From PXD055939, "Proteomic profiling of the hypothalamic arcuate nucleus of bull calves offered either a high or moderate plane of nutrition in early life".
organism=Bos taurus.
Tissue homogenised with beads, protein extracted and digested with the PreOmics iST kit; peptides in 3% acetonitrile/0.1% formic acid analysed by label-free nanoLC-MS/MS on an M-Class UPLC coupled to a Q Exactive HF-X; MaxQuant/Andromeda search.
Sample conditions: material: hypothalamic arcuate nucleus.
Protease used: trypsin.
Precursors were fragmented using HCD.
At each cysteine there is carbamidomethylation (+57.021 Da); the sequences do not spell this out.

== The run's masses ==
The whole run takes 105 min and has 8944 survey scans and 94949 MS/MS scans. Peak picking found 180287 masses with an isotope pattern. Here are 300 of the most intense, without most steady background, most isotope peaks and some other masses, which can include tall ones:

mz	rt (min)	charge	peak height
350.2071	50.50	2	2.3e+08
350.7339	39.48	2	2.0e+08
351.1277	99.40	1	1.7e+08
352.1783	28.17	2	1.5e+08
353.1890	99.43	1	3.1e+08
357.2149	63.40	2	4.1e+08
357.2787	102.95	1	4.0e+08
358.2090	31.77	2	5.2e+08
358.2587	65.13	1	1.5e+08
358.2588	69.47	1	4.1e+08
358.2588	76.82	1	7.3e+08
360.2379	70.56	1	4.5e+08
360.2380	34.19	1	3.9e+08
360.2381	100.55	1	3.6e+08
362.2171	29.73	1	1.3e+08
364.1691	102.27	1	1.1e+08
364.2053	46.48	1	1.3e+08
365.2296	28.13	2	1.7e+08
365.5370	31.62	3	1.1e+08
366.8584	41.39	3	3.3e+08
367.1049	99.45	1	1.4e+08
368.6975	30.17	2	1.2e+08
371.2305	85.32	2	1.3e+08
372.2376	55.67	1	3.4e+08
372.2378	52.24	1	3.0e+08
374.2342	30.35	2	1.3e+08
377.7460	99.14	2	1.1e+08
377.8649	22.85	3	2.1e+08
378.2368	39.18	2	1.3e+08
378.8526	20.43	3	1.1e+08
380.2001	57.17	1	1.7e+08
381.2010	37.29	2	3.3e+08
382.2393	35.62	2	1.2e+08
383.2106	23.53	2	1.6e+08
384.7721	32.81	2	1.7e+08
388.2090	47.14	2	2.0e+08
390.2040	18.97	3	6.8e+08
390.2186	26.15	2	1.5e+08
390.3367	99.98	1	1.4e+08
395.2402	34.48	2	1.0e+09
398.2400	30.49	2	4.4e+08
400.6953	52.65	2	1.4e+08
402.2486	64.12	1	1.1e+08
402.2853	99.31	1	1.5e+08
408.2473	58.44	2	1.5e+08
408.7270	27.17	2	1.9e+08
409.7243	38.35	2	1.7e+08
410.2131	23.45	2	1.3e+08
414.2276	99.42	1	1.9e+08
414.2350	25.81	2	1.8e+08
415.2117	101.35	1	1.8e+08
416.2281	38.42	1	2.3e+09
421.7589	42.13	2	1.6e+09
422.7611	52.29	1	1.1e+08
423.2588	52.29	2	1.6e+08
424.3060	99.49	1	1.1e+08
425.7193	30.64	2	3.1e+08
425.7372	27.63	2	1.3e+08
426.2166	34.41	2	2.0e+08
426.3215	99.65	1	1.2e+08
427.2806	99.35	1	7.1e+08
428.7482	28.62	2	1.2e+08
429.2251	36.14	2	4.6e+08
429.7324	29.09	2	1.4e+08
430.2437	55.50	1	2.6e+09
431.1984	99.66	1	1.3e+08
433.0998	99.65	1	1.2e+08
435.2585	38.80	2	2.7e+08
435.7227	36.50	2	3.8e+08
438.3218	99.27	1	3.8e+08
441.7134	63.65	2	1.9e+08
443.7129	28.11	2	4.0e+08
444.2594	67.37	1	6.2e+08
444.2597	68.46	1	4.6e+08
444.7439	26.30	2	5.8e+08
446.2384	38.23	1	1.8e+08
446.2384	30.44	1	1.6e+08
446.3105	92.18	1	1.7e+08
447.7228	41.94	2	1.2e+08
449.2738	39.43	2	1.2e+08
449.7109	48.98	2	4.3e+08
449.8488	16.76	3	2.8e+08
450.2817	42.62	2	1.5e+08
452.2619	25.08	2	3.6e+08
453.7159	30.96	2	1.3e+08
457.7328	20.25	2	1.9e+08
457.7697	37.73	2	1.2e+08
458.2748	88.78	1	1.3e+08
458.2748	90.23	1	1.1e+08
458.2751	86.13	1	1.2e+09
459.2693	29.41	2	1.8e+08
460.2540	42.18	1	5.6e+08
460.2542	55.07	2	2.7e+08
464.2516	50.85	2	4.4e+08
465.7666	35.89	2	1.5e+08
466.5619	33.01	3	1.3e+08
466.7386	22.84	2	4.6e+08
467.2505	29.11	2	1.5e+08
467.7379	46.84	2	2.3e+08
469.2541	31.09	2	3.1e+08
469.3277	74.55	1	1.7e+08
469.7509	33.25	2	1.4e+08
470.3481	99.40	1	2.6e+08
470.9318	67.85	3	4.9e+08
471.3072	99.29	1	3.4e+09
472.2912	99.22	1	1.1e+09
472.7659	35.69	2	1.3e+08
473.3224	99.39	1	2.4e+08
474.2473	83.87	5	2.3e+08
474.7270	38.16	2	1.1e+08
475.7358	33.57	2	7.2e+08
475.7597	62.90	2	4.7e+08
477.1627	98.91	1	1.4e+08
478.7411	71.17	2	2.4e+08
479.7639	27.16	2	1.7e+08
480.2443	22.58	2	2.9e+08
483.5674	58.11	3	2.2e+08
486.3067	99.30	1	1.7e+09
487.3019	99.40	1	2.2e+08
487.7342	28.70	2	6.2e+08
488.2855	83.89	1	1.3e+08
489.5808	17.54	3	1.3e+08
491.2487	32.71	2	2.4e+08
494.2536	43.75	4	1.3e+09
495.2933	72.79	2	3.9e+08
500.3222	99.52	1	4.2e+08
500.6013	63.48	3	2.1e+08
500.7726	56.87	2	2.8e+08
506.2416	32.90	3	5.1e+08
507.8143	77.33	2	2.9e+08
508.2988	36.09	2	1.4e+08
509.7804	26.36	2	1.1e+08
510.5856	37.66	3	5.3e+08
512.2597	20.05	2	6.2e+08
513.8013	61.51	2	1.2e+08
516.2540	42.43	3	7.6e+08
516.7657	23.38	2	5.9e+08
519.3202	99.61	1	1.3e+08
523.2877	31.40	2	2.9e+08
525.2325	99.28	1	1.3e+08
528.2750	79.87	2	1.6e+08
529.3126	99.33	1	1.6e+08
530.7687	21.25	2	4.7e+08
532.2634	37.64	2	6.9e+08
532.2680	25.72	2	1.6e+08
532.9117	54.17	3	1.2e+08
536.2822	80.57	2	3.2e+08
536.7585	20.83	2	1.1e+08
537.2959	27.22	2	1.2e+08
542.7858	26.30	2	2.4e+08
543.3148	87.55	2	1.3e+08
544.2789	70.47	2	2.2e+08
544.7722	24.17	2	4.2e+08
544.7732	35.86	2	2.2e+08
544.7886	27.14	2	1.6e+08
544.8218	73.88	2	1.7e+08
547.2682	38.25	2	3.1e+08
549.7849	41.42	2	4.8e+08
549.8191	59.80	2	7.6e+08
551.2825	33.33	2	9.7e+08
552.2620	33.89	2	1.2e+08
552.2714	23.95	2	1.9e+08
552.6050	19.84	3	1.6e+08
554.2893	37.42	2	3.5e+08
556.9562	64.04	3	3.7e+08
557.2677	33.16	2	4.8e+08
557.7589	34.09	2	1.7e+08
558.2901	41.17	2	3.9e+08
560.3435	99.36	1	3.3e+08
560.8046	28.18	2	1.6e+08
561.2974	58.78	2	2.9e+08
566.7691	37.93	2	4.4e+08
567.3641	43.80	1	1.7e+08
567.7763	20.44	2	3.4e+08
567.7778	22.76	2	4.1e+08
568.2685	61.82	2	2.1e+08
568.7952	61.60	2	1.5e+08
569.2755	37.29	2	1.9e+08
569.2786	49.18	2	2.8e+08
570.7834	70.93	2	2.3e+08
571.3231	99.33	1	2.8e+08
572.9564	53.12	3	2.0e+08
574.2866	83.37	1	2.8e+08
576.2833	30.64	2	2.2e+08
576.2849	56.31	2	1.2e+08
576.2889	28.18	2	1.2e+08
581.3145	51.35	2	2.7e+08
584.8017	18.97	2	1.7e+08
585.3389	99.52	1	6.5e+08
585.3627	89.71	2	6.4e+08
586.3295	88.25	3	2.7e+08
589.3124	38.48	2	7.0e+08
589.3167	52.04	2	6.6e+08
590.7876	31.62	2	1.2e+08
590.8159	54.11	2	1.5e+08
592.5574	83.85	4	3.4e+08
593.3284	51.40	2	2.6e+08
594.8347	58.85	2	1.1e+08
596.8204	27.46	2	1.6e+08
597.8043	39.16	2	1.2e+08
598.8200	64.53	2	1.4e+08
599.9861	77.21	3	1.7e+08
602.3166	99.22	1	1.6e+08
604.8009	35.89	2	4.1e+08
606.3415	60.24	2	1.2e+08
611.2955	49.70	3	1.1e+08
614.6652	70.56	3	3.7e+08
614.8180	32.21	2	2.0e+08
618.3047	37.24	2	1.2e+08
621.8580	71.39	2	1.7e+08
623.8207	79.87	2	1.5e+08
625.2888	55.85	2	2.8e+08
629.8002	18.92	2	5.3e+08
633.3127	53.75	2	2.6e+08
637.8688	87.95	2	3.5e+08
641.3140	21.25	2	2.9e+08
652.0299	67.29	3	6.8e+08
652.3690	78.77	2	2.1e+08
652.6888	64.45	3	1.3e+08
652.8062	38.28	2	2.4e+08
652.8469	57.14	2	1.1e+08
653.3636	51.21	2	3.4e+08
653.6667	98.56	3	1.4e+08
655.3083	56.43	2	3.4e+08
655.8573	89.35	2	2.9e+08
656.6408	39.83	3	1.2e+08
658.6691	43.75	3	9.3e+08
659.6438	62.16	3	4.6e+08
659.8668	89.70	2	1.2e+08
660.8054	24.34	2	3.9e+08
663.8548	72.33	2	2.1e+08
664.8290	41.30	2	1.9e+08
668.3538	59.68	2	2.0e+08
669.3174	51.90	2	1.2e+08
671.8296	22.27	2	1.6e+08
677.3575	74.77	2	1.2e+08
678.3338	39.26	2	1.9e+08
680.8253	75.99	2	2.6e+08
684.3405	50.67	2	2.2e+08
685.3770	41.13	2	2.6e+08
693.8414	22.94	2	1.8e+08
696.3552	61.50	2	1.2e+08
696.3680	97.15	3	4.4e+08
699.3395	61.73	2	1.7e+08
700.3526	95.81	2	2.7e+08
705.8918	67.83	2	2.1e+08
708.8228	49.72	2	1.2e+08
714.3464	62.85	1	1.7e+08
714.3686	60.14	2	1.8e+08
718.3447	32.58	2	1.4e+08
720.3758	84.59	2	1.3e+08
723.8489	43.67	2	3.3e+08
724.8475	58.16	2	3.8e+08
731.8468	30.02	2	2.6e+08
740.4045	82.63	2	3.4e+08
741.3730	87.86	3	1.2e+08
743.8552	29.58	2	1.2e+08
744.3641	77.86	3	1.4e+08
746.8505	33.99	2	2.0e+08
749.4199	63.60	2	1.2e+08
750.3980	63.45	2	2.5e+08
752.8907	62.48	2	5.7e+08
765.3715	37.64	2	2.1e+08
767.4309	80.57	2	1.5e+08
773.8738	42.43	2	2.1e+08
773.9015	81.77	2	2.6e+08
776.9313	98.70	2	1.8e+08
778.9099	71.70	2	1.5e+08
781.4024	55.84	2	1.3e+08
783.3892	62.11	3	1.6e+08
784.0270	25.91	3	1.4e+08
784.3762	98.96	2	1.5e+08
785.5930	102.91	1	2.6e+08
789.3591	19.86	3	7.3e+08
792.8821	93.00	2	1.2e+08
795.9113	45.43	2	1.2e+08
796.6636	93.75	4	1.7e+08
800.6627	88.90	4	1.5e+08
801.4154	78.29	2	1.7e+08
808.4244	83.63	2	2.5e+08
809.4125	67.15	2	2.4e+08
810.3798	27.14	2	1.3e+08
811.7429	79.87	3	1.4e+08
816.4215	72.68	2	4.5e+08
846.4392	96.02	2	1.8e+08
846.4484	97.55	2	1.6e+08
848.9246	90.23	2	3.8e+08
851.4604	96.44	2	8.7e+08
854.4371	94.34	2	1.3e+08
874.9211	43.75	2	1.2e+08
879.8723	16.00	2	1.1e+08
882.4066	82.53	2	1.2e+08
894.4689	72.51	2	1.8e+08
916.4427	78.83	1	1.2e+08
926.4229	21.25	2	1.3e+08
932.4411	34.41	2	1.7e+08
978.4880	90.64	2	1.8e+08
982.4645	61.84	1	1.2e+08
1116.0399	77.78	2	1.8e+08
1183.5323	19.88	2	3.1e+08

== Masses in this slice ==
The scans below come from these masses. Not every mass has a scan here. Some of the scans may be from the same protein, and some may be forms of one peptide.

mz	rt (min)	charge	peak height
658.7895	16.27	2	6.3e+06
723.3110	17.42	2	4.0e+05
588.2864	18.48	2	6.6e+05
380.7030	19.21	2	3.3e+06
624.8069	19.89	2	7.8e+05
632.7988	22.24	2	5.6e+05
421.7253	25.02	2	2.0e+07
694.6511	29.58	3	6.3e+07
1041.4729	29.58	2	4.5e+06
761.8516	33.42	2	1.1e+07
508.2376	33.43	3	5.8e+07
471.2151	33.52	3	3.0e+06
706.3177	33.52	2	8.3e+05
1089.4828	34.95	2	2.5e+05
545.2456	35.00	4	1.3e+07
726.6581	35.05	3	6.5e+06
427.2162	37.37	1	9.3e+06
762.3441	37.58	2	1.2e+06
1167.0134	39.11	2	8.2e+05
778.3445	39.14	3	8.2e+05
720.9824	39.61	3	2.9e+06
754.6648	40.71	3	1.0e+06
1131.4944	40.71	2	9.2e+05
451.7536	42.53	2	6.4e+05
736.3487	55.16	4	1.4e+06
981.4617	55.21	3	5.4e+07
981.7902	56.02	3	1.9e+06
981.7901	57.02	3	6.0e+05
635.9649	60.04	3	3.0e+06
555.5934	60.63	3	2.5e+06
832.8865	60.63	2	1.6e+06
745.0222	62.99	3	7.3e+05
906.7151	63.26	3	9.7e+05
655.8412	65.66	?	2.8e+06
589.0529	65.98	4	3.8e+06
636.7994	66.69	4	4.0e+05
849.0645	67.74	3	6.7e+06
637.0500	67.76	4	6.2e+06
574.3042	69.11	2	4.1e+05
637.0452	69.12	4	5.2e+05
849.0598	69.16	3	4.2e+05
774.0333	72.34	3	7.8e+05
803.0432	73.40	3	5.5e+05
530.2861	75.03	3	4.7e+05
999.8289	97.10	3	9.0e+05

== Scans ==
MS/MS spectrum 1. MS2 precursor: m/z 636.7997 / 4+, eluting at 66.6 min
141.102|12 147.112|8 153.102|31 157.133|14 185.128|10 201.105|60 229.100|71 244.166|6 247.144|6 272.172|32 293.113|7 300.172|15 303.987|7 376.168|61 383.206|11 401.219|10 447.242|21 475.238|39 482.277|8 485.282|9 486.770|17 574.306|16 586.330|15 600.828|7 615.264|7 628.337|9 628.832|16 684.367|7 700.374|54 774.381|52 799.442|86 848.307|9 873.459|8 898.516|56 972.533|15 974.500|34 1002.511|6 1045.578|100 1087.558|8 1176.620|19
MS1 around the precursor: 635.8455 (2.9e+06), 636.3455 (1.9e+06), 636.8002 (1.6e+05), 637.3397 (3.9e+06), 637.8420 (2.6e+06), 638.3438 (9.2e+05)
Fragment matches:
y1	147.11
y2	244.17
y12++	684.37
b7	848.31
Candidate: HSSYEDELSEVLEKPNDQAEPK [uncertain]
From: Chromogranin-A (CHGA, P05059), if the peptide is right
Apparently also in the isolation window: PMFVVNTNVPR (2+), giving b2 229.10, y2 272.17, b3 376.17, b4 475.24, y4 485.28, b5 574.31, y5 586.33, y6 700.37, y7 799.44, y8 898.52, b9 1002.51, y9 1045.58, y10 1176.62

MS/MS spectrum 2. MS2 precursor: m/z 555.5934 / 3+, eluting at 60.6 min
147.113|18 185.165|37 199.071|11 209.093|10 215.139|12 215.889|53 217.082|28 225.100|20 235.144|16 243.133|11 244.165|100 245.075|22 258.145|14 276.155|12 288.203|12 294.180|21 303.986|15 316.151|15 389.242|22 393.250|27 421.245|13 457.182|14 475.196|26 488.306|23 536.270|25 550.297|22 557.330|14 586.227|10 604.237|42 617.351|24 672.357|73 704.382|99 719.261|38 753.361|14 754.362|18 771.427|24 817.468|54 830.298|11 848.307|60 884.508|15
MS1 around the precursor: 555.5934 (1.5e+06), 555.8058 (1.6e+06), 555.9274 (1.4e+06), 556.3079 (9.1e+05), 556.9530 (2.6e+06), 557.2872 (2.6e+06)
Fragment matches:
y1	147.11
int. SE-H2O	199.07
int. EL-CO	215.14
int. SE	217.08
b2	225.10
int. EL	243.13
int. ED	245.08
y2-H2O	258.15
y2	276.16
int. SEV	316.15
y3	389.24
b4-H2O	457.18
b4	475.20
y4	488.31
b5-H2O	586.23
b5	604.24
y5	617.35
y6	704.38
b6	719.26
y7	817.47
b7-H2O	830.30
b7	848.31
Candidate: HSSYEDELSEVLEK [secure]
From: Chromogranin-A (CHGA, P05059)

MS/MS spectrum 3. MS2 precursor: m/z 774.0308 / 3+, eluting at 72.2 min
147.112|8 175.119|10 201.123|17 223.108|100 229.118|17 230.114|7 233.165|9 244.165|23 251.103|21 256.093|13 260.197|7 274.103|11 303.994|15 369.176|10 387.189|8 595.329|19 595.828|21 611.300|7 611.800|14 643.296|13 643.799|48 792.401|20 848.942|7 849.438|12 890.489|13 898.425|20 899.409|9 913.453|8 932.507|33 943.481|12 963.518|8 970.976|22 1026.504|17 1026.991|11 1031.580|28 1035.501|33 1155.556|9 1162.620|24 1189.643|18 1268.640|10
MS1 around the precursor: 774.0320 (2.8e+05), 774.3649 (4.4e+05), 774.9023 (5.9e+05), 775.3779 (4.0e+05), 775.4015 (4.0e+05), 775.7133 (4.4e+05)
Fragment matches:
y1	147.11
int. LS	201.12
a2	223.11
int. EV	229.12
y2	244.17
b2	251.10
y14++	792.40
y15++	848.94
y15++ 13C	849.44
y8	898.43
y16++	913.45
y17++	970.98
y9	1026.50
y18-NH3++	1026.99
y18++	1035.50
y10	1155.56
y11	1268.64
Candidate: SYEDELSEVLEKPNDQAEPK [secure]
From: Chromogranin-A (CHGA, P05059)

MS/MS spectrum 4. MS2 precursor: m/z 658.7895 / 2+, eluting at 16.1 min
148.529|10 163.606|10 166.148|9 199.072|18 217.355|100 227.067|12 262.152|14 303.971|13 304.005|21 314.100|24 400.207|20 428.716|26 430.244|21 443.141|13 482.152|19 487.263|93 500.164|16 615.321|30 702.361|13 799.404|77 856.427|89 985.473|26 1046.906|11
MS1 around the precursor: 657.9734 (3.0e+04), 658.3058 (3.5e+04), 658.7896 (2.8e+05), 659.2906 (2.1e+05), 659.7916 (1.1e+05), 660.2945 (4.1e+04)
Fragment matches:
b2-H2O	227.07
y2	262.15
b3-H2O	314.10
y8++	400.21
y9++	428.72
y4	430.24
b4-H2O	443.14
y5	487.26
b5-H2O	500.16
y6	615.32
y7	702.36
y8	799.40
y9	856.43
y10	985.47
Candidate: EDSEGPSQGPASR [secure]
From: Chromogranin-A (CHGA, P05059)

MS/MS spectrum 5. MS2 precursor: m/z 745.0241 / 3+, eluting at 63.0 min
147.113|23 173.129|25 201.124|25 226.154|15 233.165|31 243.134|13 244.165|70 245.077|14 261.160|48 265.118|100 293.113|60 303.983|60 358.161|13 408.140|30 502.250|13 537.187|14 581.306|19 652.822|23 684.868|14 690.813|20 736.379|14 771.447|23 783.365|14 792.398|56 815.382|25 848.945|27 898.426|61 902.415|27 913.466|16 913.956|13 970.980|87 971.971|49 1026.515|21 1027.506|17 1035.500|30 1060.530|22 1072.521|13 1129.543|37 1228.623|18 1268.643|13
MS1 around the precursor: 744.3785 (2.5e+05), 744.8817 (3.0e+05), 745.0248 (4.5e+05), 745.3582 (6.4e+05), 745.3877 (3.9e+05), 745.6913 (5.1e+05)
Against scan 3, this peptide measures about 87.02 Da lighter. The peaks in common include that scan's y8, y9, y11, y14++, y15++, y16++, y17++ and y18++.
Fragment matches:
y1	147.11
int. LS-CO	173.13
int. LS	201.12
y2-H2O	226.15
int. EL	243.13
y2	244.17
int. ED	245.08
a2	265.12
b2	293.11
int. DEL	358.16
b3	408.14
b4	537.19
y7-H2O	783.37
y14++	792.40
y15++	848.95
y8	898.43
y16++	913.47
y17++	970.98
y9	1026.52
y18++	1035.50
y11	1268.64
Candidate: YEDELSEVLEKPNDQAEPK [secure]
From: Chromogranin-A (CHGA, P05059)

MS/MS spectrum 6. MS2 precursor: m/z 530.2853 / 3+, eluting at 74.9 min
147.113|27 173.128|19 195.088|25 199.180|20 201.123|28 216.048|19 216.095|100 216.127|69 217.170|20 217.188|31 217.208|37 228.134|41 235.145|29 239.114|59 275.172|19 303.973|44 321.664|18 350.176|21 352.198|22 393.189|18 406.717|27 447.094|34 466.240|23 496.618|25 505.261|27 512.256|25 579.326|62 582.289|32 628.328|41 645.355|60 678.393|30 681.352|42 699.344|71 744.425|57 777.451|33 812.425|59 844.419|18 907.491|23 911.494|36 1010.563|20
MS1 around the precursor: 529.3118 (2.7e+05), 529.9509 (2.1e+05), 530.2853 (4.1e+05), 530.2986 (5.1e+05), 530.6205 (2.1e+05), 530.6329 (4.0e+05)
Fragment matches: none
Candidate: none found

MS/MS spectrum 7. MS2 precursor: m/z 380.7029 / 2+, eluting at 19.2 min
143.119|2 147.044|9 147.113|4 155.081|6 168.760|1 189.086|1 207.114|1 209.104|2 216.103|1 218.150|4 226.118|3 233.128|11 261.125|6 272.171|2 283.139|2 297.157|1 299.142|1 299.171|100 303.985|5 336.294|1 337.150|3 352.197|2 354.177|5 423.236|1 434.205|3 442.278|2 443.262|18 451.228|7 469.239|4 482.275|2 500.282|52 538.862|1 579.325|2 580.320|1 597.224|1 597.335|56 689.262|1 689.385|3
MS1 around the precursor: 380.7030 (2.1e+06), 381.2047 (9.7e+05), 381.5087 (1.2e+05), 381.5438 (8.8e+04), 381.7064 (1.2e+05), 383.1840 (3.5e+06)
Fragment matches:
y1	147.11
int. PG	155.08
y2	218.15
int. PQ	226.12
a2	233.13
b2	261.13
int. GPQ	283.14
int. PQA	297.16
y6++	299.17
int. GPQA	354.18
y4	443.26
int. PGPQA	451.23
y5	500.28
y6	597.34
Candidate: YPGPQAK [secure]
From: Chromogranin-A (CHGA, P05059)

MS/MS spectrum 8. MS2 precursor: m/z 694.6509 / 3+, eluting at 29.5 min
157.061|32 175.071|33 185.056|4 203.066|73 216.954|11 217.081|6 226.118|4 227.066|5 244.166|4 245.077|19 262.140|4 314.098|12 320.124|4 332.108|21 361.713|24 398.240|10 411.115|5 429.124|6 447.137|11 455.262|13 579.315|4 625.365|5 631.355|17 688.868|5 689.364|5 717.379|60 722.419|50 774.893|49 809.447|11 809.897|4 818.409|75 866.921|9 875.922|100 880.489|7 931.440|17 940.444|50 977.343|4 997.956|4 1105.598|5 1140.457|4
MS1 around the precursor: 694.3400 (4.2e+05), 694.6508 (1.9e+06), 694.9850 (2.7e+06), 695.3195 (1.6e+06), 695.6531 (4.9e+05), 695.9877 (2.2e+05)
Fragment matches:
a2	175.07
b2-H2O	185.06
b2	203.07
int. DE-CO	217.08
int. PQ	226.12
int. DE-H2O	227.07
y2	244.17
int. DE	245.08
b3-H2O	314.10
b3	332.11
y8++	361.71
y4	398.24
b4-H2O	429.12
b4	447.14
y5	455.26
y7	625.37
y13++	631.36
y14++	688.87
y14++ 13C	689.36
y15++	717.38
y8	722.42
y16++	774.89
y9	809.45
y17-NH3++	809.90
y17++	818.41
y18-H2O++	866.92
y18++	875.92
y10	880.49
y19-H2O++	931.44
y19++	940.44
b9	977.34
y20++	997.96
y12	1105.60
Candidate: SDEDSDGDRPQASPGLGPGPK [secure]
From: Chromogranin-A (CHGA, P05059)

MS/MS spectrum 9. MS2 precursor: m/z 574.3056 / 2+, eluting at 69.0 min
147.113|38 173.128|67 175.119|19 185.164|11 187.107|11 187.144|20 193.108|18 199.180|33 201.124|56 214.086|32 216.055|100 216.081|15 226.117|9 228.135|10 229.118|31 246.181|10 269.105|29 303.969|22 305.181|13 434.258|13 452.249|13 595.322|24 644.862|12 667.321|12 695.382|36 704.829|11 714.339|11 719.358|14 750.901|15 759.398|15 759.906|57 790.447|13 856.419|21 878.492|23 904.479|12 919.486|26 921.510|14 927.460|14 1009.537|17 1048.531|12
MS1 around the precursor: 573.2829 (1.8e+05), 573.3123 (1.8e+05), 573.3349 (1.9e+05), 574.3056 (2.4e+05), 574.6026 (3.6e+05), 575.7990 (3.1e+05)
Fragment matches:
y1	147.11
a2	201.12
b2	229.12
y4	434.26
b6	714.34
y7	790.45
y8	919.49
y9	1048.53
Candidate: VEEGWLSLSK [secure]
From: Vacuolar ATPase assembly protein VMA22 (VMA22, Q3SZB5)

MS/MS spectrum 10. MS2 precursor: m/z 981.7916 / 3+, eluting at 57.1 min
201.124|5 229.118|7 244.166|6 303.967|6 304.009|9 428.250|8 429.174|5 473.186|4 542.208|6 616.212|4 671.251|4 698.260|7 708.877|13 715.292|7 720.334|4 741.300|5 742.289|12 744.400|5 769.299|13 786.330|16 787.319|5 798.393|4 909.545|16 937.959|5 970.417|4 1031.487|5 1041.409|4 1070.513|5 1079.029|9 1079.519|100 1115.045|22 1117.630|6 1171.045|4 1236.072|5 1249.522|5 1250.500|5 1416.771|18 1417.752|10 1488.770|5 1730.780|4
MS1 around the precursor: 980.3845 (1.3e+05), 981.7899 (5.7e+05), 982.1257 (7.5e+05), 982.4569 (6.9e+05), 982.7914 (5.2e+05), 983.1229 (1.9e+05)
Fragment matches:
a2	201.12
b2	229.12
y2	244.17
y4	428.25
int. DNQA	429.17
b4	473.19
int. PGEEE	542.21
int. PGEEEE	671.25
b6-NH3	698.26
y14++	708.88
b6	715.29
y15++	744.40
b7-NH3	769.30
b7	786.33
y9	909.55
y18++	937.96
y21-H2O++	1070.51
y21++	1079.52
y22++	1115.05
y11	1117.63
y24++	1236.07
y14	1416.77
Candidate: VEEDNQAPGEEEEAPSN(+0.98)AHPLASLPSPK [probable]
From: Chromogranin-A (CHGA, P05059)

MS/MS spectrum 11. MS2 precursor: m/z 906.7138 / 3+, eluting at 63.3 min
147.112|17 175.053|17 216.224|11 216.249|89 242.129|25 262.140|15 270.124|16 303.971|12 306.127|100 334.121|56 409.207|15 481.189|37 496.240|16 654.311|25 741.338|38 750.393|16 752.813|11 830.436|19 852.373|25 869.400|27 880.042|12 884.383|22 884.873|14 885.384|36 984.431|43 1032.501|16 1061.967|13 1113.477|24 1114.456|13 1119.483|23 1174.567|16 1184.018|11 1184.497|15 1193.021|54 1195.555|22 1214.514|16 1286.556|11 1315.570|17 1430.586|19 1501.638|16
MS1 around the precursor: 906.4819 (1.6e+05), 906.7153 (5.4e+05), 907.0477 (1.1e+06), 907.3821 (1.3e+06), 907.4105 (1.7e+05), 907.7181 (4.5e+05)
Fragment matches:
y1	147.11
y2	262.14
b2-CH4SO	270.12
a2	306.13
b2	334.12
y3	409.21
b3	481.19
y4	496.24
y6	654.31
y7	741.34
b12++	752.81
y8-NH3	852.37
y8	869.40
y16++	884.38
precursor-CH4SO+++	885.38
y9	984.43
y19++	1061.97
y10	1113.48
y20++	1119.48
y21-H2O++	1184.02
y21-NH3++	1184.50
y21++	1193.02
y11	1214.51
y12	1315.57
y13	1430.59
y14	1501.64
Candidate: M(+15.99)WFDNQIHEADTTEDQSGTSFDK [probable]
From: Sodium/potassium-transporting ATPase subunit alpha (ATP1A3, A0A3Q1N346)

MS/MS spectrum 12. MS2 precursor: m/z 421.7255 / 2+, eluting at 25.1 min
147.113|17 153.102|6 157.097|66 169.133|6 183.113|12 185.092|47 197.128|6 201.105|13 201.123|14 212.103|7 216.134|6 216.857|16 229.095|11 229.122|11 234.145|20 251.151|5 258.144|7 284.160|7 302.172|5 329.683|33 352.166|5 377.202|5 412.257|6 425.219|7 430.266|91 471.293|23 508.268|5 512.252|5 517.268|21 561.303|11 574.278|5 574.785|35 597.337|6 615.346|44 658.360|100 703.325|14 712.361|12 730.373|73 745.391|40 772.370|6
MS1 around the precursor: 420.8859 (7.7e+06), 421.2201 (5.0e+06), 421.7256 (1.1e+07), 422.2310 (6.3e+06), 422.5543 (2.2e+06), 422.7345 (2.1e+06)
Fragment matches:
y1	147.11
a2	157.10
int. PV-CO	169.13
b2	185.09
int. PV	197.13
y2-H2O	216.13
y2	234.15
int. PVS	284.16
y6++	329.68
y4-H2O	412.26
int. PMPV	425.22
y4	430.27
int. PMPVS	512.25
y5	561.30
y6	658.36
y7	745.39
Candidate: PSPMPVSK [secure]
From: Chromogranin-A (CHGA, P05059)

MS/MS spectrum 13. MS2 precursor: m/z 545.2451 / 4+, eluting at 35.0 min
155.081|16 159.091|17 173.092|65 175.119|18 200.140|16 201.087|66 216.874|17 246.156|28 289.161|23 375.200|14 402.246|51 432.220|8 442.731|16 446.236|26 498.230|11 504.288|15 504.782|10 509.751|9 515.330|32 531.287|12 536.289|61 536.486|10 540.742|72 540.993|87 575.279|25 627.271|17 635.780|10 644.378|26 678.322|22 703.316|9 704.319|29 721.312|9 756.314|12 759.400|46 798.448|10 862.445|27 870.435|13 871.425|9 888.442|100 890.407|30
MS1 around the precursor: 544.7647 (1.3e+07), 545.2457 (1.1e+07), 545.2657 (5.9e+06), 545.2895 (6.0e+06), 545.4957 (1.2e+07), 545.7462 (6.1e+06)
Fragment matches:
W immonium	159.09
y1	175.12
y2	246.16
y3	375.20
y4	446.24
b4-NH3	498.23
y8++	509.75
precursor-H2O++++	540.74
precursor-NH3++++	540.99
y5	575.28
b5-NH3	627.27
b10-H2O++	635.78
y11++	703.32
y6	704.32
b6-NH3	756.31
y7	890.41
Candidate: QTEREEEEEKWEEAEAR [secure]
From: Chromogranin-A (CHGA, P05059)

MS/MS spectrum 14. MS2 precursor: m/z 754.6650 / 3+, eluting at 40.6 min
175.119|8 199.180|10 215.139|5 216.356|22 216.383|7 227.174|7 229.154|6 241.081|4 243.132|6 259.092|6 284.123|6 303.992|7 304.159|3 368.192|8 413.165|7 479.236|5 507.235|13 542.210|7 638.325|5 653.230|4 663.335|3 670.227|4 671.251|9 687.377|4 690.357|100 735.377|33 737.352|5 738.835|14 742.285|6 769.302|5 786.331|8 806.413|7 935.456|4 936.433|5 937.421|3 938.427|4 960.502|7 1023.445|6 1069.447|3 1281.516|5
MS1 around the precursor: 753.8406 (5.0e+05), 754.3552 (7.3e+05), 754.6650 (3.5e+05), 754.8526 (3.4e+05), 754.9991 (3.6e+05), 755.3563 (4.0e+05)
Against scan 10, the neutral mass is about 681.38 Da lighter. The peaks in common include that scan's b7. Shifted by that mass, divided by the ion's charge: that scan's y14 to 735.38 (y7 here), y14++ to 368.19 (y7++ here), y21++ to 738.84 (y14++ here).
Fragment matches:
y2	229.15
int. PGE	284.12
y7++	368.19
int. PGEE	413.17
int. PGEEE	542.21
y6	638.33
int. PGEEEE	671.25
y7	735.38
y14++	738.84
b7-NH3	769.30
b7	786.33
y8	806.41
y9	935.46
b10	1069.45
Candidate: VEEDNQAPGEEEEAPSNAHPL [probable]
From: Chromogranin-A (CHGA, P05059)

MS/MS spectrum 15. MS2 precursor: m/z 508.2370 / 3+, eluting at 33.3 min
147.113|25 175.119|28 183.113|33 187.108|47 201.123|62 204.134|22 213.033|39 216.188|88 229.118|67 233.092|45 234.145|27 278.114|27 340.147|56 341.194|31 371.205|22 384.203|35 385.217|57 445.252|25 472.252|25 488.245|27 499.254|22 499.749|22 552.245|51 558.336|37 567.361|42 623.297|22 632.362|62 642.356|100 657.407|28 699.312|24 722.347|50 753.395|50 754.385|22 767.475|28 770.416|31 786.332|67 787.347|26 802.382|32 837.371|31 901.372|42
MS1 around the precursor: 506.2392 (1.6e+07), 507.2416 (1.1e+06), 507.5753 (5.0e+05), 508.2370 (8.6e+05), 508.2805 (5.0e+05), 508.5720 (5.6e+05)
Fragment matches:
y1	147.11
y2	234.15
b2	278.11
y3	371.21
y4	472.25
y11++	623.30
y6	642.36
y7-NH3	753.40
y7	770.42
Candidate: YNTDCVQGLTHSK [secure]
From: Sodium/potassium-transporting ATPase subunit alpha (ATP1A3, A0A3Q1N346)

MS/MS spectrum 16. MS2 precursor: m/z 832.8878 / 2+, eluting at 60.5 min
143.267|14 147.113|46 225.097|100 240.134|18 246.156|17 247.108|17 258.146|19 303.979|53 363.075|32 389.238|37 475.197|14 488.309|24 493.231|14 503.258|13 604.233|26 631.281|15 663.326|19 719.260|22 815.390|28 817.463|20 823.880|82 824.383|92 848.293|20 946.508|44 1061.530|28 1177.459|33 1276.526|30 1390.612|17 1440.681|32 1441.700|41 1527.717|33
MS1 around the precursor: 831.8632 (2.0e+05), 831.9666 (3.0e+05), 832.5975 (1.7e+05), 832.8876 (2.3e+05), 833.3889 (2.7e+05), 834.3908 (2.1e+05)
Same neutral mass as scan 2, in a different charge state and at about the same time. Shared peaks include scan 2's b4, b5, b6, b7, y1, y3, y4 and y7.
Fragment matches:
y1	147.11
b2	225.10
y2-H2O	258.15
y3	389.24
b4	475.20
y4	488.31
b5	604.23
b6	719.26
y7	817.46
precursor-H2O++	823.88
precursor-NH3++	824.38
b7	848.29
y8	946.51
y9	1061.53
b10	1177.46
b11	1276.53
y12	1440.68
y13	1527.72
Candidate: HSSYEDELSEVLEK [secure]
From: Chromogranin-A (CHGA, P05059)

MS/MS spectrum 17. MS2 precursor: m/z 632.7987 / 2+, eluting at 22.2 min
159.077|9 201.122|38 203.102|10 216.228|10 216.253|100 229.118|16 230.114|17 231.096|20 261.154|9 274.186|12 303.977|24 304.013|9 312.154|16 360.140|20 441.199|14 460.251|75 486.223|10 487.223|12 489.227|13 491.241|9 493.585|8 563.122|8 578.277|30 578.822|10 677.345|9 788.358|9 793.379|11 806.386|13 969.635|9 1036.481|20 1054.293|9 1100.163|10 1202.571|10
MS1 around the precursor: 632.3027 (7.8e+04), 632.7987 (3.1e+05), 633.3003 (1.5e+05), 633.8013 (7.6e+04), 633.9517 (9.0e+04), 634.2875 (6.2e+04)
Fragment matches:
a2	201.12
b2	229.12
b3-H2O	312.15
int. TEE	360.14
b4-H2O	441.20
y5	491.24
y6	578.28
y7	677.35
y8	806.39
y10	1036.48
Candidate: EVTEEVSSKDAA [probable]
From: Chromogranin-A (CHGA, P05059)

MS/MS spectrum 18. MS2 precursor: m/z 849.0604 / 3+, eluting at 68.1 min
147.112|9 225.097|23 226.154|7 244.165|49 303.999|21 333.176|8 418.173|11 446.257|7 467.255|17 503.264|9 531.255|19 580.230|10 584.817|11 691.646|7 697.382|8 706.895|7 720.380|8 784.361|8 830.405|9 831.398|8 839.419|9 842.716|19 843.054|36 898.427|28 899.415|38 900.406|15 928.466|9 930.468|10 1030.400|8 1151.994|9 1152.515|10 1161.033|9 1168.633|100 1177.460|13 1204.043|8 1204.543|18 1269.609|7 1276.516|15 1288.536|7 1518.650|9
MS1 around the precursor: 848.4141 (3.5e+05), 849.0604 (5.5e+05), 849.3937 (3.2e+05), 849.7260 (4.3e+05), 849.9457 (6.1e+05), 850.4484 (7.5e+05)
Against scan 16, this peptide measures about 880.40 Da heavier. The peaks in common include scan 16's b2, b10, b11 and y1. Moved by the same mass: scan 16's y3 to 1269.61 (y11 here).
Fragment matches:
y1	147.11
b2	225.10
y2-H2O	226.15
y2	244.17
b10-H2O++	580.23
precursor-H2O+++	843.05
y8	899.42
b9-H2O	1030.40
y20-NH3++	1152.52
y20++	1161.03
b10	1177.46
y21++	1204.54
y11	1269.61
b11	1276.52
b13	1518.65
Candidate: HSSYEDELSEVLEKPN(+0.98)DQAEPK [uncertain] or HSSYEDELSEVLEKPNDQ(+0.98)AEPK [outside chance]
From: Chromogranin-A (CHGA, P05059), if the peptide is right

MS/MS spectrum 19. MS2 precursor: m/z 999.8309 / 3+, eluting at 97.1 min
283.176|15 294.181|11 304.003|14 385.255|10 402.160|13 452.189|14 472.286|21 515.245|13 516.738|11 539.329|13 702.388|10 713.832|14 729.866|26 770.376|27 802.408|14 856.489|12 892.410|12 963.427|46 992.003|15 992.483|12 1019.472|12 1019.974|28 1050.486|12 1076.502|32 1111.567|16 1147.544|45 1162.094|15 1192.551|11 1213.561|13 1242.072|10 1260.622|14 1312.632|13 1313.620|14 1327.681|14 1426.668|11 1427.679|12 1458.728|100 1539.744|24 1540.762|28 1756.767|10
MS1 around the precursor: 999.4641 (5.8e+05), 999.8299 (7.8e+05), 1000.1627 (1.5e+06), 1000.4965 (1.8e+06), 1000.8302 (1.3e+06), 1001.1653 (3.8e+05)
Fragment matches:
y3	385.26
b4	452.19
y4	472.29
b10-H2O++	516.74
b13++	713.83
y13++	729.87
b14++	770.38
b8	892.41
y8	963.43
b10	1050.49
y9	1076.50
y10	1147.54
b11	1213.56
y11	1260.62
b12	1312.63
b13	1426.67
b13 13C	1427.68
y13	1458.73
b14	1539.74
Candidate: ADHQPLTEASYVNLPTIALCN(+0.98)TDSPLR [probable]
From: Small ribosomal subunit protein uS2 (RPSA, P26452)

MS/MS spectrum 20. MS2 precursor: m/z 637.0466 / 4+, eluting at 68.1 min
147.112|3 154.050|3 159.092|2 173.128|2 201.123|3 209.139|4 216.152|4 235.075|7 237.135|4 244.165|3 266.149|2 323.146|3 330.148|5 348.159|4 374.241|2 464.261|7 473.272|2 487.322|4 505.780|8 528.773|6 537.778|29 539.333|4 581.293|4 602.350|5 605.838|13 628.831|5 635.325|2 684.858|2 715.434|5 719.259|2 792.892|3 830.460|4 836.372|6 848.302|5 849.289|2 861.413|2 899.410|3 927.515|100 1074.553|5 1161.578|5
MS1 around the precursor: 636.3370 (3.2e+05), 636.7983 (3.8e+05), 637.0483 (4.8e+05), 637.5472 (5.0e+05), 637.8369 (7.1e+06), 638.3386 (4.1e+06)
Against scan 16, the neutral mass is about 880.40 Da heavier. Recurring here: that scan's b6, b7 and y1.
Fragment matches:
y1	147.11
y2	244.17
y11++	635.33
y12++	684.86
b6	719.26
y14++	792.89
b7	848.30
y8	899.41
Candidate: HSSYEDELSEVLEKPN(+0.98)DQAEPK [uncertain] or HSSYEDELSEVLEKPNDQ(+0.98)AEPK [outside chance]
From: Chromogranin-A (CHGA, P05059)

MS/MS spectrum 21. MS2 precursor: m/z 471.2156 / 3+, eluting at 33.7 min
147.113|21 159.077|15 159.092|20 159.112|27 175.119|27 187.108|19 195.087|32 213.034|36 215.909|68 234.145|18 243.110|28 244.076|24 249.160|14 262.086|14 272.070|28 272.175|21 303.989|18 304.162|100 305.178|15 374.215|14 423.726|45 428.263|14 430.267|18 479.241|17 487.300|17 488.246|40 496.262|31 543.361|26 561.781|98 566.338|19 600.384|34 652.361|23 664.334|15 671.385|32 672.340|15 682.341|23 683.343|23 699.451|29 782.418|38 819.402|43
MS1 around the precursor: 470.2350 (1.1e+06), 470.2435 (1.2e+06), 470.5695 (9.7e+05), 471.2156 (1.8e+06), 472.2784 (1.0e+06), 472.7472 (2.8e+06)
Fragment matches:
y1	175.12
a2	262.09
b2-H2O	272.07
y2	304.16
y7++	423.73
int. TLRG	428.26
y8-H2O++	479.24
y8++	488.25
y9++	561.78
Candidate: ECFETLRGDER [secure]
From: Chromogranin-A (CHGA, P05059)

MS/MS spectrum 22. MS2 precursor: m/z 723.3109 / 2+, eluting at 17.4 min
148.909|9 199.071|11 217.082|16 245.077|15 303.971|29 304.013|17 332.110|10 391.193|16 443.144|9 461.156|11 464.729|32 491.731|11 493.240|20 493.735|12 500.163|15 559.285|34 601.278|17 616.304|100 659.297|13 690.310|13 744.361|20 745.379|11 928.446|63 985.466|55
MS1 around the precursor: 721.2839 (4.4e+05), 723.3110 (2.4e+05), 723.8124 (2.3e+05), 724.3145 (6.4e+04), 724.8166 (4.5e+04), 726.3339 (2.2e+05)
Against scan 4, this peptide measures about 129.04 Da heavier. Moved by the same mass: that scan's y2 to 391.19 (y3 here), y4 to 559.29 (y5 here), y5 to 616.30 (y6 here), y6 to 744.36 (y7 here), y8 to 928.45 (y9 here).
Fragment matches:
a2	217.08
b2	245.08
b3	332.11
y3	391.19
b4-H2O	443.14
b4	461.16
y9++	464.73
y10++	493.24
b5-H2O	500.16
y5	559.29
y12++	601.28
y6	616.30
y7	744.36
y9	928.45
y10	985.47
Candidate: EDSEGPSQGPASRE [secure]
From: Chromogranin-A (CHGA, P05059)

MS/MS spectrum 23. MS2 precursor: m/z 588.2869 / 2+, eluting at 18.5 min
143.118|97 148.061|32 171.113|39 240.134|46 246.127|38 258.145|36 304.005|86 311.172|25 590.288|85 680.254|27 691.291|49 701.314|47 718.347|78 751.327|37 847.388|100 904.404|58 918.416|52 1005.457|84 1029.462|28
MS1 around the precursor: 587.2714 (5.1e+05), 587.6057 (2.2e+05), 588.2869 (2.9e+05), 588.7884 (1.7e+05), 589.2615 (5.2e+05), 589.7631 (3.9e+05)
Fragment matches:
a2	143.12
y1	148.06
b2	171.11
b3-H2O	240.13
b3	258.15
b4-H2O	311.17
y5	590.29
y6-NH3	701.31
y6	718.35
y7	847.39
y9	1005.46
Candidate: GLSAEQGRQTE [secure]
From: Chromogranin-A (CHGA, P05059)

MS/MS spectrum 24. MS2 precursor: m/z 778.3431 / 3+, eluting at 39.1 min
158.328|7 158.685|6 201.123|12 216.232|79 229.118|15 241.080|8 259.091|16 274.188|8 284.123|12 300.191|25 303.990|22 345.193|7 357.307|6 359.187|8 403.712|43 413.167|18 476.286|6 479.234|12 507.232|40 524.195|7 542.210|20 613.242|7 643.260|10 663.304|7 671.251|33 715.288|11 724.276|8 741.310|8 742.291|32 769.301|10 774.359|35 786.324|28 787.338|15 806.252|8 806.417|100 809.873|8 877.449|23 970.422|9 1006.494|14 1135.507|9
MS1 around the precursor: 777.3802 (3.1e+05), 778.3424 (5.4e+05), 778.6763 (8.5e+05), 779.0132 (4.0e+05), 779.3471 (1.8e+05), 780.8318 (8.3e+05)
Against scan 14, this peptide measures about 71.03 Da heavier. Shared peaks include scan 14's b7. Moved by the same mass, divided by the ion's charge: scan 14's y2 to 300.19 (y3 here), y7 to 806.42 (y8 here), y7++ to 403.71 (y8++ here), y8 to 877.45 (y9 here), y9 to 1006.49 (y10 here).
Fragment matches:
a2	201.12
b2	229.12
int. EE-H2O	241.08
int. EE	259.09
int. PGE	284.12
y3	300.19
y8++	403.71
int. PGEE	413.17
int. PSNAH	507.23
int. PGEEE	542.21
int. PGEEEE	671.25
b6	715.29
b7-NH3	769.30
y15++	774.36
b7	786.32
y8	806.42
y16++	809.87
y9	877.45
y10	1006.49
Candidate: VEEDNQAPGEEEEAPSNAHPLA [probable]
From: Chromogranin-A (CHGA, P05059)

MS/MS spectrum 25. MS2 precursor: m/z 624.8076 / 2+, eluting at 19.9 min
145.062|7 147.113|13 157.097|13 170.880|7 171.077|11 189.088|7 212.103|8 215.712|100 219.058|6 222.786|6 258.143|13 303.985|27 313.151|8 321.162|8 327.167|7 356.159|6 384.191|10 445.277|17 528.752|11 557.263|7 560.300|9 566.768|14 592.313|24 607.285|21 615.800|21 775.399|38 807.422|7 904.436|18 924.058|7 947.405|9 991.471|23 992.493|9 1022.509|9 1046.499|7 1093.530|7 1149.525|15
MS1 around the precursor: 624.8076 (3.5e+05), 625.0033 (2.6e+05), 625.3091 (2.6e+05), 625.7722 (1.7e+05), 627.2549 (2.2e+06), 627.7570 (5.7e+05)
Fragment matches:
y1	147.11
b2	157.10
b3	258.14
b4-H2O	327.17
y4	445.28
y5	560.30
precursor-H2O++	615.80
y7	775.40
y8	904.44
y9	991.47
y11	1149.53
Candidate: VGTSESQDGLQK [secure]
From: Vacuolar ATPase assembly protein VMA22 (VMA22, Q3SZB5)

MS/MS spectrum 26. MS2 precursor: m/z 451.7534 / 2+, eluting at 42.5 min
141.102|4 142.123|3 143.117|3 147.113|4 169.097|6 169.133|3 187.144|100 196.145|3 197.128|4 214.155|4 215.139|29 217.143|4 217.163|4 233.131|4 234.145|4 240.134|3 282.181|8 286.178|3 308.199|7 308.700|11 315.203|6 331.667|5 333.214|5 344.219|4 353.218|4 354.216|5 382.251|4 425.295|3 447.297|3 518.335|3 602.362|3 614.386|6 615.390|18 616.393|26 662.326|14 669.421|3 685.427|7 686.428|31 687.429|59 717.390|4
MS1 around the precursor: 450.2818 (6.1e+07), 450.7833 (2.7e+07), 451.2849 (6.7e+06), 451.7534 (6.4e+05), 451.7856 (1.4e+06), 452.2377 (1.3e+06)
Fragment matches:
y1	147.11
b2-CH4SO	197.13
a2	233.13
y3	315.20
Candidate: M(+15.99)LVIDPAK [outside chance] or M(+15.99)LVLDPAK [outside chance] or M(+15.99)LVVEPAK [outside chance]
From: Stress-activated protein kinase JNK (MAPK10, A0A3Q1LRM6), if the peptide is right
Apparently also in the isolation window: TIAPALVSK (2+), giving b2 215.14, y2 234.15, b3 286.18, y3 333.21, y6 614.39, y7 685.43

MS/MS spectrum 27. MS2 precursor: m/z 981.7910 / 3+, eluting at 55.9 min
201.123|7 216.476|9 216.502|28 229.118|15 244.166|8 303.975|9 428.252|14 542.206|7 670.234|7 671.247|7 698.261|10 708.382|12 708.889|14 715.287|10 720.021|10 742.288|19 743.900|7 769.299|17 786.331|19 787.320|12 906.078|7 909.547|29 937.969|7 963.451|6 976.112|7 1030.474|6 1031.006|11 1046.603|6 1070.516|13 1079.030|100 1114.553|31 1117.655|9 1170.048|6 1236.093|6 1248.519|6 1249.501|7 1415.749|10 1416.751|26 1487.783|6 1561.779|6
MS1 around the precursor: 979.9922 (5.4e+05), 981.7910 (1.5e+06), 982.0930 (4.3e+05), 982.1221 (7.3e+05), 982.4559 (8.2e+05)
Fragment matches:
a2	201.12
b2	229.12
y2	244.17
y4	428.25
b6-NH3	698.26
y14++	708.38
y14++ 13C	708.89
b6	715.29
y15++	743.90
b7-NH3	769.30
b7	786.33
y9	909.55
y10	1046.60
y21-NH3++	1070.52
y21++	1079.03
y22++	1114.55
y11	1117.66
y23-NH3++	1170.05
y14	1415.75
y14 13C	1416.75
Candidate: VEEDNQAPGEEEEAPSNAHPLASLPSPK selected as M+1 [uncertain] or VEEDNQAPGEEEEAPSN(+0.98)AHPLASLPSPK [outside chance] or VEEDN(+0.98)QAPGEEEEAPSNAHPLASLPSPK [outside chance]
From: Chromogranin-A (CHGA, P05059)

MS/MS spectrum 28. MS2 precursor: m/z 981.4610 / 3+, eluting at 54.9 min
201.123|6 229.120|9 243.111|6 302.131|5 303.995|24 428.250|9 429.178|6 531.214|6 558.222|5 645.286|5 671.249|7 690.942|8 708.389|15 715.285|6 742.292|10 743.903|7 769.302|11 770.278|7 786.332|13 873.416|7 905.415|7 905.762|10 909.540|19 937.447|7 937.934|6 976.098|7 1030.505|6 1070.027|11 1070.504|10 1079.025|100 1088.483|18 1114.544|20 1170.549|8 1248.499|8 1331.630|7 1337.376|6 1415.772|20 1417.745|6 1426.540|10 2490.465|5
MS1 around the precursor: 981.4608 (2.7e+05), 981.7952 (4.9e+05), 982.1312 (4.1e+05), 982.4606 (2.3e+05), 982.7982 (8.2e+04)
Compared with scan 10, this peptide measures about 0.99 Da lighter. Shared peaks include scan 10's b2, b6, b7, y4 and y9. Shifted by that mass, divided by the ion's charge: scan 10's y14 to 1415.77, y14++ to 708.39, y15++ to 743.90, y21++ to 1079.03, y22++ to 1114.54.
Fragment matches:
a2	201.12
b2	229.12
int. NQ	243.11
y4	428.25
int. PGEEEE	671.25
y14++	708.39
b6	715.29
y15++	743.90
b7-NH3	769.30
b7	786.33
y9	909.54
y20++	1030.51
y21-H2O++	1070.03
y21-NH3++	1070.50
y21++	1079.03
y22++	1114.54
y14	1415.77
Candidate: VEEDNQAPGEEEEAPSNAHPLASLPSPK [probable]
From: Chromogranin-A (CHGA, P05059)

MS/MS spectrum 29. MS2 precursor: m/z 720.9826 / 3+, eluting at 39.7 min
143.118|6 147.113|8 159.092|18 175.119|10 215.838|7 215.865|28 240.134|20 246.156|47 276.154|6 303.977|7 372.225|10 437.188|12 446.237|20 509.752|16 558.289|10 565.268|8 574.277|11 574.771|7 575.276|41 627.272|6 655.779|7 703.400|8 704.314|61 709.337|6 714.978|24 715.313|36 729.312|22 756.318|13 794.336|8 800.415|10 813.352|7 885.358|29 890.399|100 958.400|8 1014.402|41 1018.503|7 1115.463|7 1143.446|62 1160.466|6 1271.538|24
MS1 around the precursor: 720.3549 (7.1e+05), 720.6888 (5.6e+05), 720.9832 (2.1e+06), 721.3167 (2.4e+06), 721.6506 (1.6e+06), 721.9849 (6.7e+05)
Against scan 13, this peptide measures about 17.03 Da lighter. Shared peaks include that scan's y1, y2, y4, y5, y6, y7 and y8++.
Fragment matches:
W immonium	159.09
y1	175.12
y2	246.16
y7-NH3++	437.19
y4	446.24
y8++	509.75
y9-H2O++	565.27
y9++	574.28
y5	575.28
b5	627.27
y6	704.31
precursor-H2O+++	714.98
precursor-NH3+++	715.31
b11++	729.31
b6	756.32
b7	885.36
y7	890.40
b15++	958.40
b8	1014.40
y8	1018.50
b9	1143.45
b10	1271.54
Candidate: (-17.03)-QTEREEEEEKWEEAEAR [secure]
From: Chromogranin-A (CHGA, P05059)

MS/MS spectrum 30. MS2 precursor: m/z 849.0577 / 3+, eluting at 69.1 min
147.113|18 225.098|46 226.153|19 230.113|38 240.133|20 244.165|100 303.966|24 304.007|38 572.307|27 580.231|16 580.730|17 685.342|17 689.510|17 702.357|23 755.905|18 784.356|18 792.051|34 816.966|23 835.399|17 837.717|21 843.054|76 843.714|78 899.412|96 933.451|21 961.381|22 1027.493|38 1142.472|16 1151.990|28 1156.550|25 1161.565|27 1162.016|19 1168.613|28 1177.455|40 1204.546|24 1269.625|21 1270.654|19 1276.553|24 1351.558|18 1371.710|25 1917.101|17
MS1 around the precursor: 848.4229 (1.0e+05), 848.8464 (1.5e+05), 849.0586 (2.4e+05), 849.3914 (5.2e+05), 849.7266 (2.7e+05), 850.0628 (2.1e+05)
Relative to scan 16, the neutral mass is about 880.39 Da heavier. The peaks in common include that scan's b2, b10, b11 and y1. Shifted by that mass: that scan's y3 to 1269.63 (y11 here).
Fragment matches:
y1	147.11
b2	225.10
y2-H2O	226.15
y2	244.17
y5	572.31
b10-H2O++	580.23
b10-H2O++ 13C	580.73
y7-H2O	784.36
precursor-H2O+++	843.05
y8	899.41
b8	961.38
y9	1027.49
y10	1156.55
b10	1177.46
y21++	1204.55
y11	1269.63
b11	1276.55
Candidate: HSSYEDELSEVLEKPN(+0.98)DQAEPK [probable] or HSSYEDELSEVLEKPNDQ(+0.98)AEPK [outside chance]
From: Chromogranin-A (CHGA, P05059)

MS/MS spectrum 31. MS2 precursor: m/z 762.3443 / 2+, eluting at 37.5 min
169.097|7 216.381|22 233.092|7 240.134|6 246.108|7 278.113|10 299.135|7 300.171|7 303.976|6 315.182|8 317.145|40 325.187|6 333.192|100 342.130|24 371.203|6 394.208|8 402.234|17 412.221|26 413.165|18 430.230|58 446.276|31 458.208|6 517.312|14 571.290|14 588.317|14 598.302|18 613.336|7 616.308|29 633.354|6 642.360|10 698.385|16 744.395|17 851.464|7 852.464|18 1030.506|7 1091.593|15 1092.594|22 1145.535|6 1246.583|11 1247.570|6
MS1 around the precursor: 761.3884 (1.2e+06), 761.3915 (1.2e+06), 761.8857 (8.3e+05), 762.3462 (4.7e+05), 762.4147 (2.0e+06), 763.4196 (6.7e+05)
Compared with scan 15, the neutral mass is about 0.98 Da heavier. Recurring here: scan 15's b2, y3 and y6.
Fragment matches:
b2	278.11
y3	371.20
y6	642.36
y8-H2O	852.46
y9	1030.51
y10	1145.54
y11	1246.58
Candidate: YNTDCVQ(+0.98)GLTHSK [favoured]
From: Sodium/potassium-transporting ATPase subunit alpha (ATP1A3, A0A3Q1N346), if the peptide is right

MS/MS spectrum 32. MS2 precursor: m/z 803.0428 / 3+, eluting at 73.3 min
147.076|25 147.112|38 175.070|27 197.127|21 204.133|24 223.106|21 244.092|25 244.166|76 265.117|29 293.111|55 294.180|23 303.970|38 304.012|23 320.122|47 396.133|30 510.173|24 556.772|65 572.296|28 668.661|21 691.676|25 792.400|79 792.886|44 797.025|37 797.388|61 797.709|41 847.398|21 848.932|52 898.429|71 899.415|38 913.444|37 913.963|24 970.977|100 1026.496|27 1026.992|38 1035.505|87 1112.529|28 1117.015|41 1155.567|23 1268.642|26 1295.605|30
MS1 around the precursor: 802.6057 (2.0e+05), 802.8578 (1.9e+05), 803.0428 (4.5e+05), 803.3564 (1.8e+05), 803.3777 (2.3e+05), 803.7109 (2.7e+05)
Against scan 3, this peptide measures about 87.04 Da heavier. The peaks in common include that scan's y2, y8, y10, y11, y14++, y15++, y17++ and y18++.
Fragment matches:
a2	147.08
y1	147.11
b2	175.07
int. DQ	244.09
y2	244.17
int. YE-CO	265.12
int. YE	293.11
b3-H2O	320.12
y5	572.30
y14++	792.40
precursor-H2O+++	797.03
y15++	848.93
y8	898.43
y17++	970.98
y18-H2O++	1026.50
y18-NH3++	1026.99
y18++	1035.51
y19++	1117.02
y10	1155.57
y11	1268.64
Candidate: SSYEDELSEVLEKPNDQAEPK [secure]
From: Chromogranin-A (CHGA, P05059)

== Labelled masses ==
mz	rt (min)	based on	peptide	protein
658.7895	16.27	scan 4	EDSEGPSQGPASR	CHGA
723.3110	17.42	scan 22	EDSEGPSQGPASRE	CHGA
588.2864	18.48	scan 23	GLSAEQGRQTE	CHGA
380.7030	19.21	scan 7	YPGPQAK	CHGA
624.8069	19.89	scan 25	VGTSESQDGLQK	VMA22
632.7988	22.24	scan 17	EVTEEVSSKDAA	CHGA
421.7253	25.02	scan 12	PSPMPVSK	CHGA
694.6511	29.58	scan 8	SDEDSDGDRPQASPGLGPGPK	CHGA
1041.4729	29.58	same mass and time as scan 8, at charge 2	SDEDSDGDRPQASPGLGPGPK	CHGA
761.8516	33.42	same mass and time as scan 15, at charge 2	YNTDCVQGLTHSK	ATP1A3
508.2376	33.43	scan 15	YNTDCVQGLTHSK	ATP1A3
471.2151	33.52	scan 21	ECFETLRGDER	CHGA
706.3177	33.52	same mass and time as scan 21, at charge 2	ECFETLRGDER	CHGA
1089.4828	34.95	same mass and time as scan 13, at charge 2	QTEREEEEEKWEEAEAR	CHGA
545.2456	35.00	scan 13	QTEREEEEEKWEEAEAR	CHGA
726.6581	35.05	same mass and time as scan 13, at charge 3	QTEREEEEEKWEEAEAR	CHGA
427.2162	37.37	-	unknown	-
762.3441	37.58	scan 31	YNTDCVQ(+0.98)GLTHSK (uncertain)	ATP1A3, if the peptide is right
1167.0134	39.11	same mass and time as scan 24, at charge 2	VEEDNQAPGEEEEAPSNAHPLA	CHGA
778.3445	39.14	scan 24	VEEDNQAPGEEEEAPSNAHPLA	CHGA
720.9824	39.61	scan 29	(-17.03)-QTEREEEEEKWEEAEAR	CHGA
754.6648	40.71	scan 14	VEEDNQAPGEEEEAPSNAHPL	CHGA
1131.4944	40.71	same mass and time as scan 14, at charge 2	VEEDNQAPGEEEEAPSNAHPL	CHGA
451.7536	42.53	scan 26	M(+15.99)LVIDPAK (only a guess)	MAPK10, if the peptide is right
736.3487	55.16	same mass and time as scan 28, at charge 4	VEEDNQAPGEEEEAPSNAHPLASLPSPK	CHGA
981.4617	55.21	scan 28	VEEDNQAPGEEEEAPSNAHPLASLPSPK	CHGA
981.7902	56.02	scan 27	VEEDNQAPGEEEEAPSNAHPLASLPSPK selected as M+1 (modification uncertain)	CHGA
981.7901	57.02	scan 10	VEEDNQAPGEEEEAPSN(+0.98)AHPLASLPSPK	CHGA
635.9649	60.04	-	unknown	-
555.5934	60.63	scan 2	HSSYEDELSEVLEK	CHGA
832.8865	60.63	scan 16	HSSYEDELSEVLEK	CHGA
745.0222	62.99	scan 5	YEDELSEVLEKPNDQAEPK	CHGA
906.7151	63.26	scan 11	M(+15.99)WFDNQIHEADTTEDQSGTSFDK	ATP1A3
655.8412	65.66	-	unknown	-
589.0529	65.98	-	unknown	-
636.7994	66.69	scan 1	HSSYEDELSEVLEKPNDQAEPK (uncertain)	CHGA, if the peptide is right
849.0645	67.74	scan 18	HSSYEDELSEVLEKPN(+0.98)DQAEPK (uncertain)	CHGA, if the peptide is right
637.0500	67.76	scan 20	HSSYEDELSEVLEKPN(+0.98)DQAEPK (site uncertain)	CHGA
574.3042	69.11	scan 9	VEEGWLSLSK	VMA22
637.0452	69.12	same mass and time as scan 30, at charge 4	HSSYEDELSEVLEKPN(+0.98)DQAEPK (site uncertain)	CHGA
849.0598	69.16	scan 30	HSSYEDELSEVLEKPN(+0.98)DQAEPK (site uncertain)	CHGA
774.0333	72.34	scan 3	SYEDELSEVLEKPNDQAEPK	CHGA
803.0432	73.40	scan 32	SSYEDELSEVLEKPNDQAEPK	CHGA
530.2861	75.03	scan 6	unknown	-
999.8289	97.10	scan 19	ADHQPLTEASYVNLPTIALCN(+0.98)TDSPLR	RPSA

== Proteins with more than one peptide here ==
- Scans 2, 3, 4, 5, 7, 8, 10, 12, 13, 14, 16, 17, 20, 21, 22, 23, 24, 27, 28, 29, 30 and 32: 17 peptides of Chromogranin-A (CHGA, P05059). These scans cover residues 47-65, 97-130, 142-211 and 213-237 of its 449 residues. Scans 1 and 18 may belong here too.
- Scans 9 and 25: 2 peptides of Vacuolar ATPase assembly protein VMA22 (VMA22, Q3SZB5). These scans cover residues 35-44 and 69-80 of its 180 residues.
- Scans 11 and 15: 2 peptides of Sodium/potassium-transporting ATPase subunit alpha (ATP1A3, A0A3Q1N346). These scans cover residues 46-58 and 382-404 of its 1014 residues. Scan 31 may belong here too.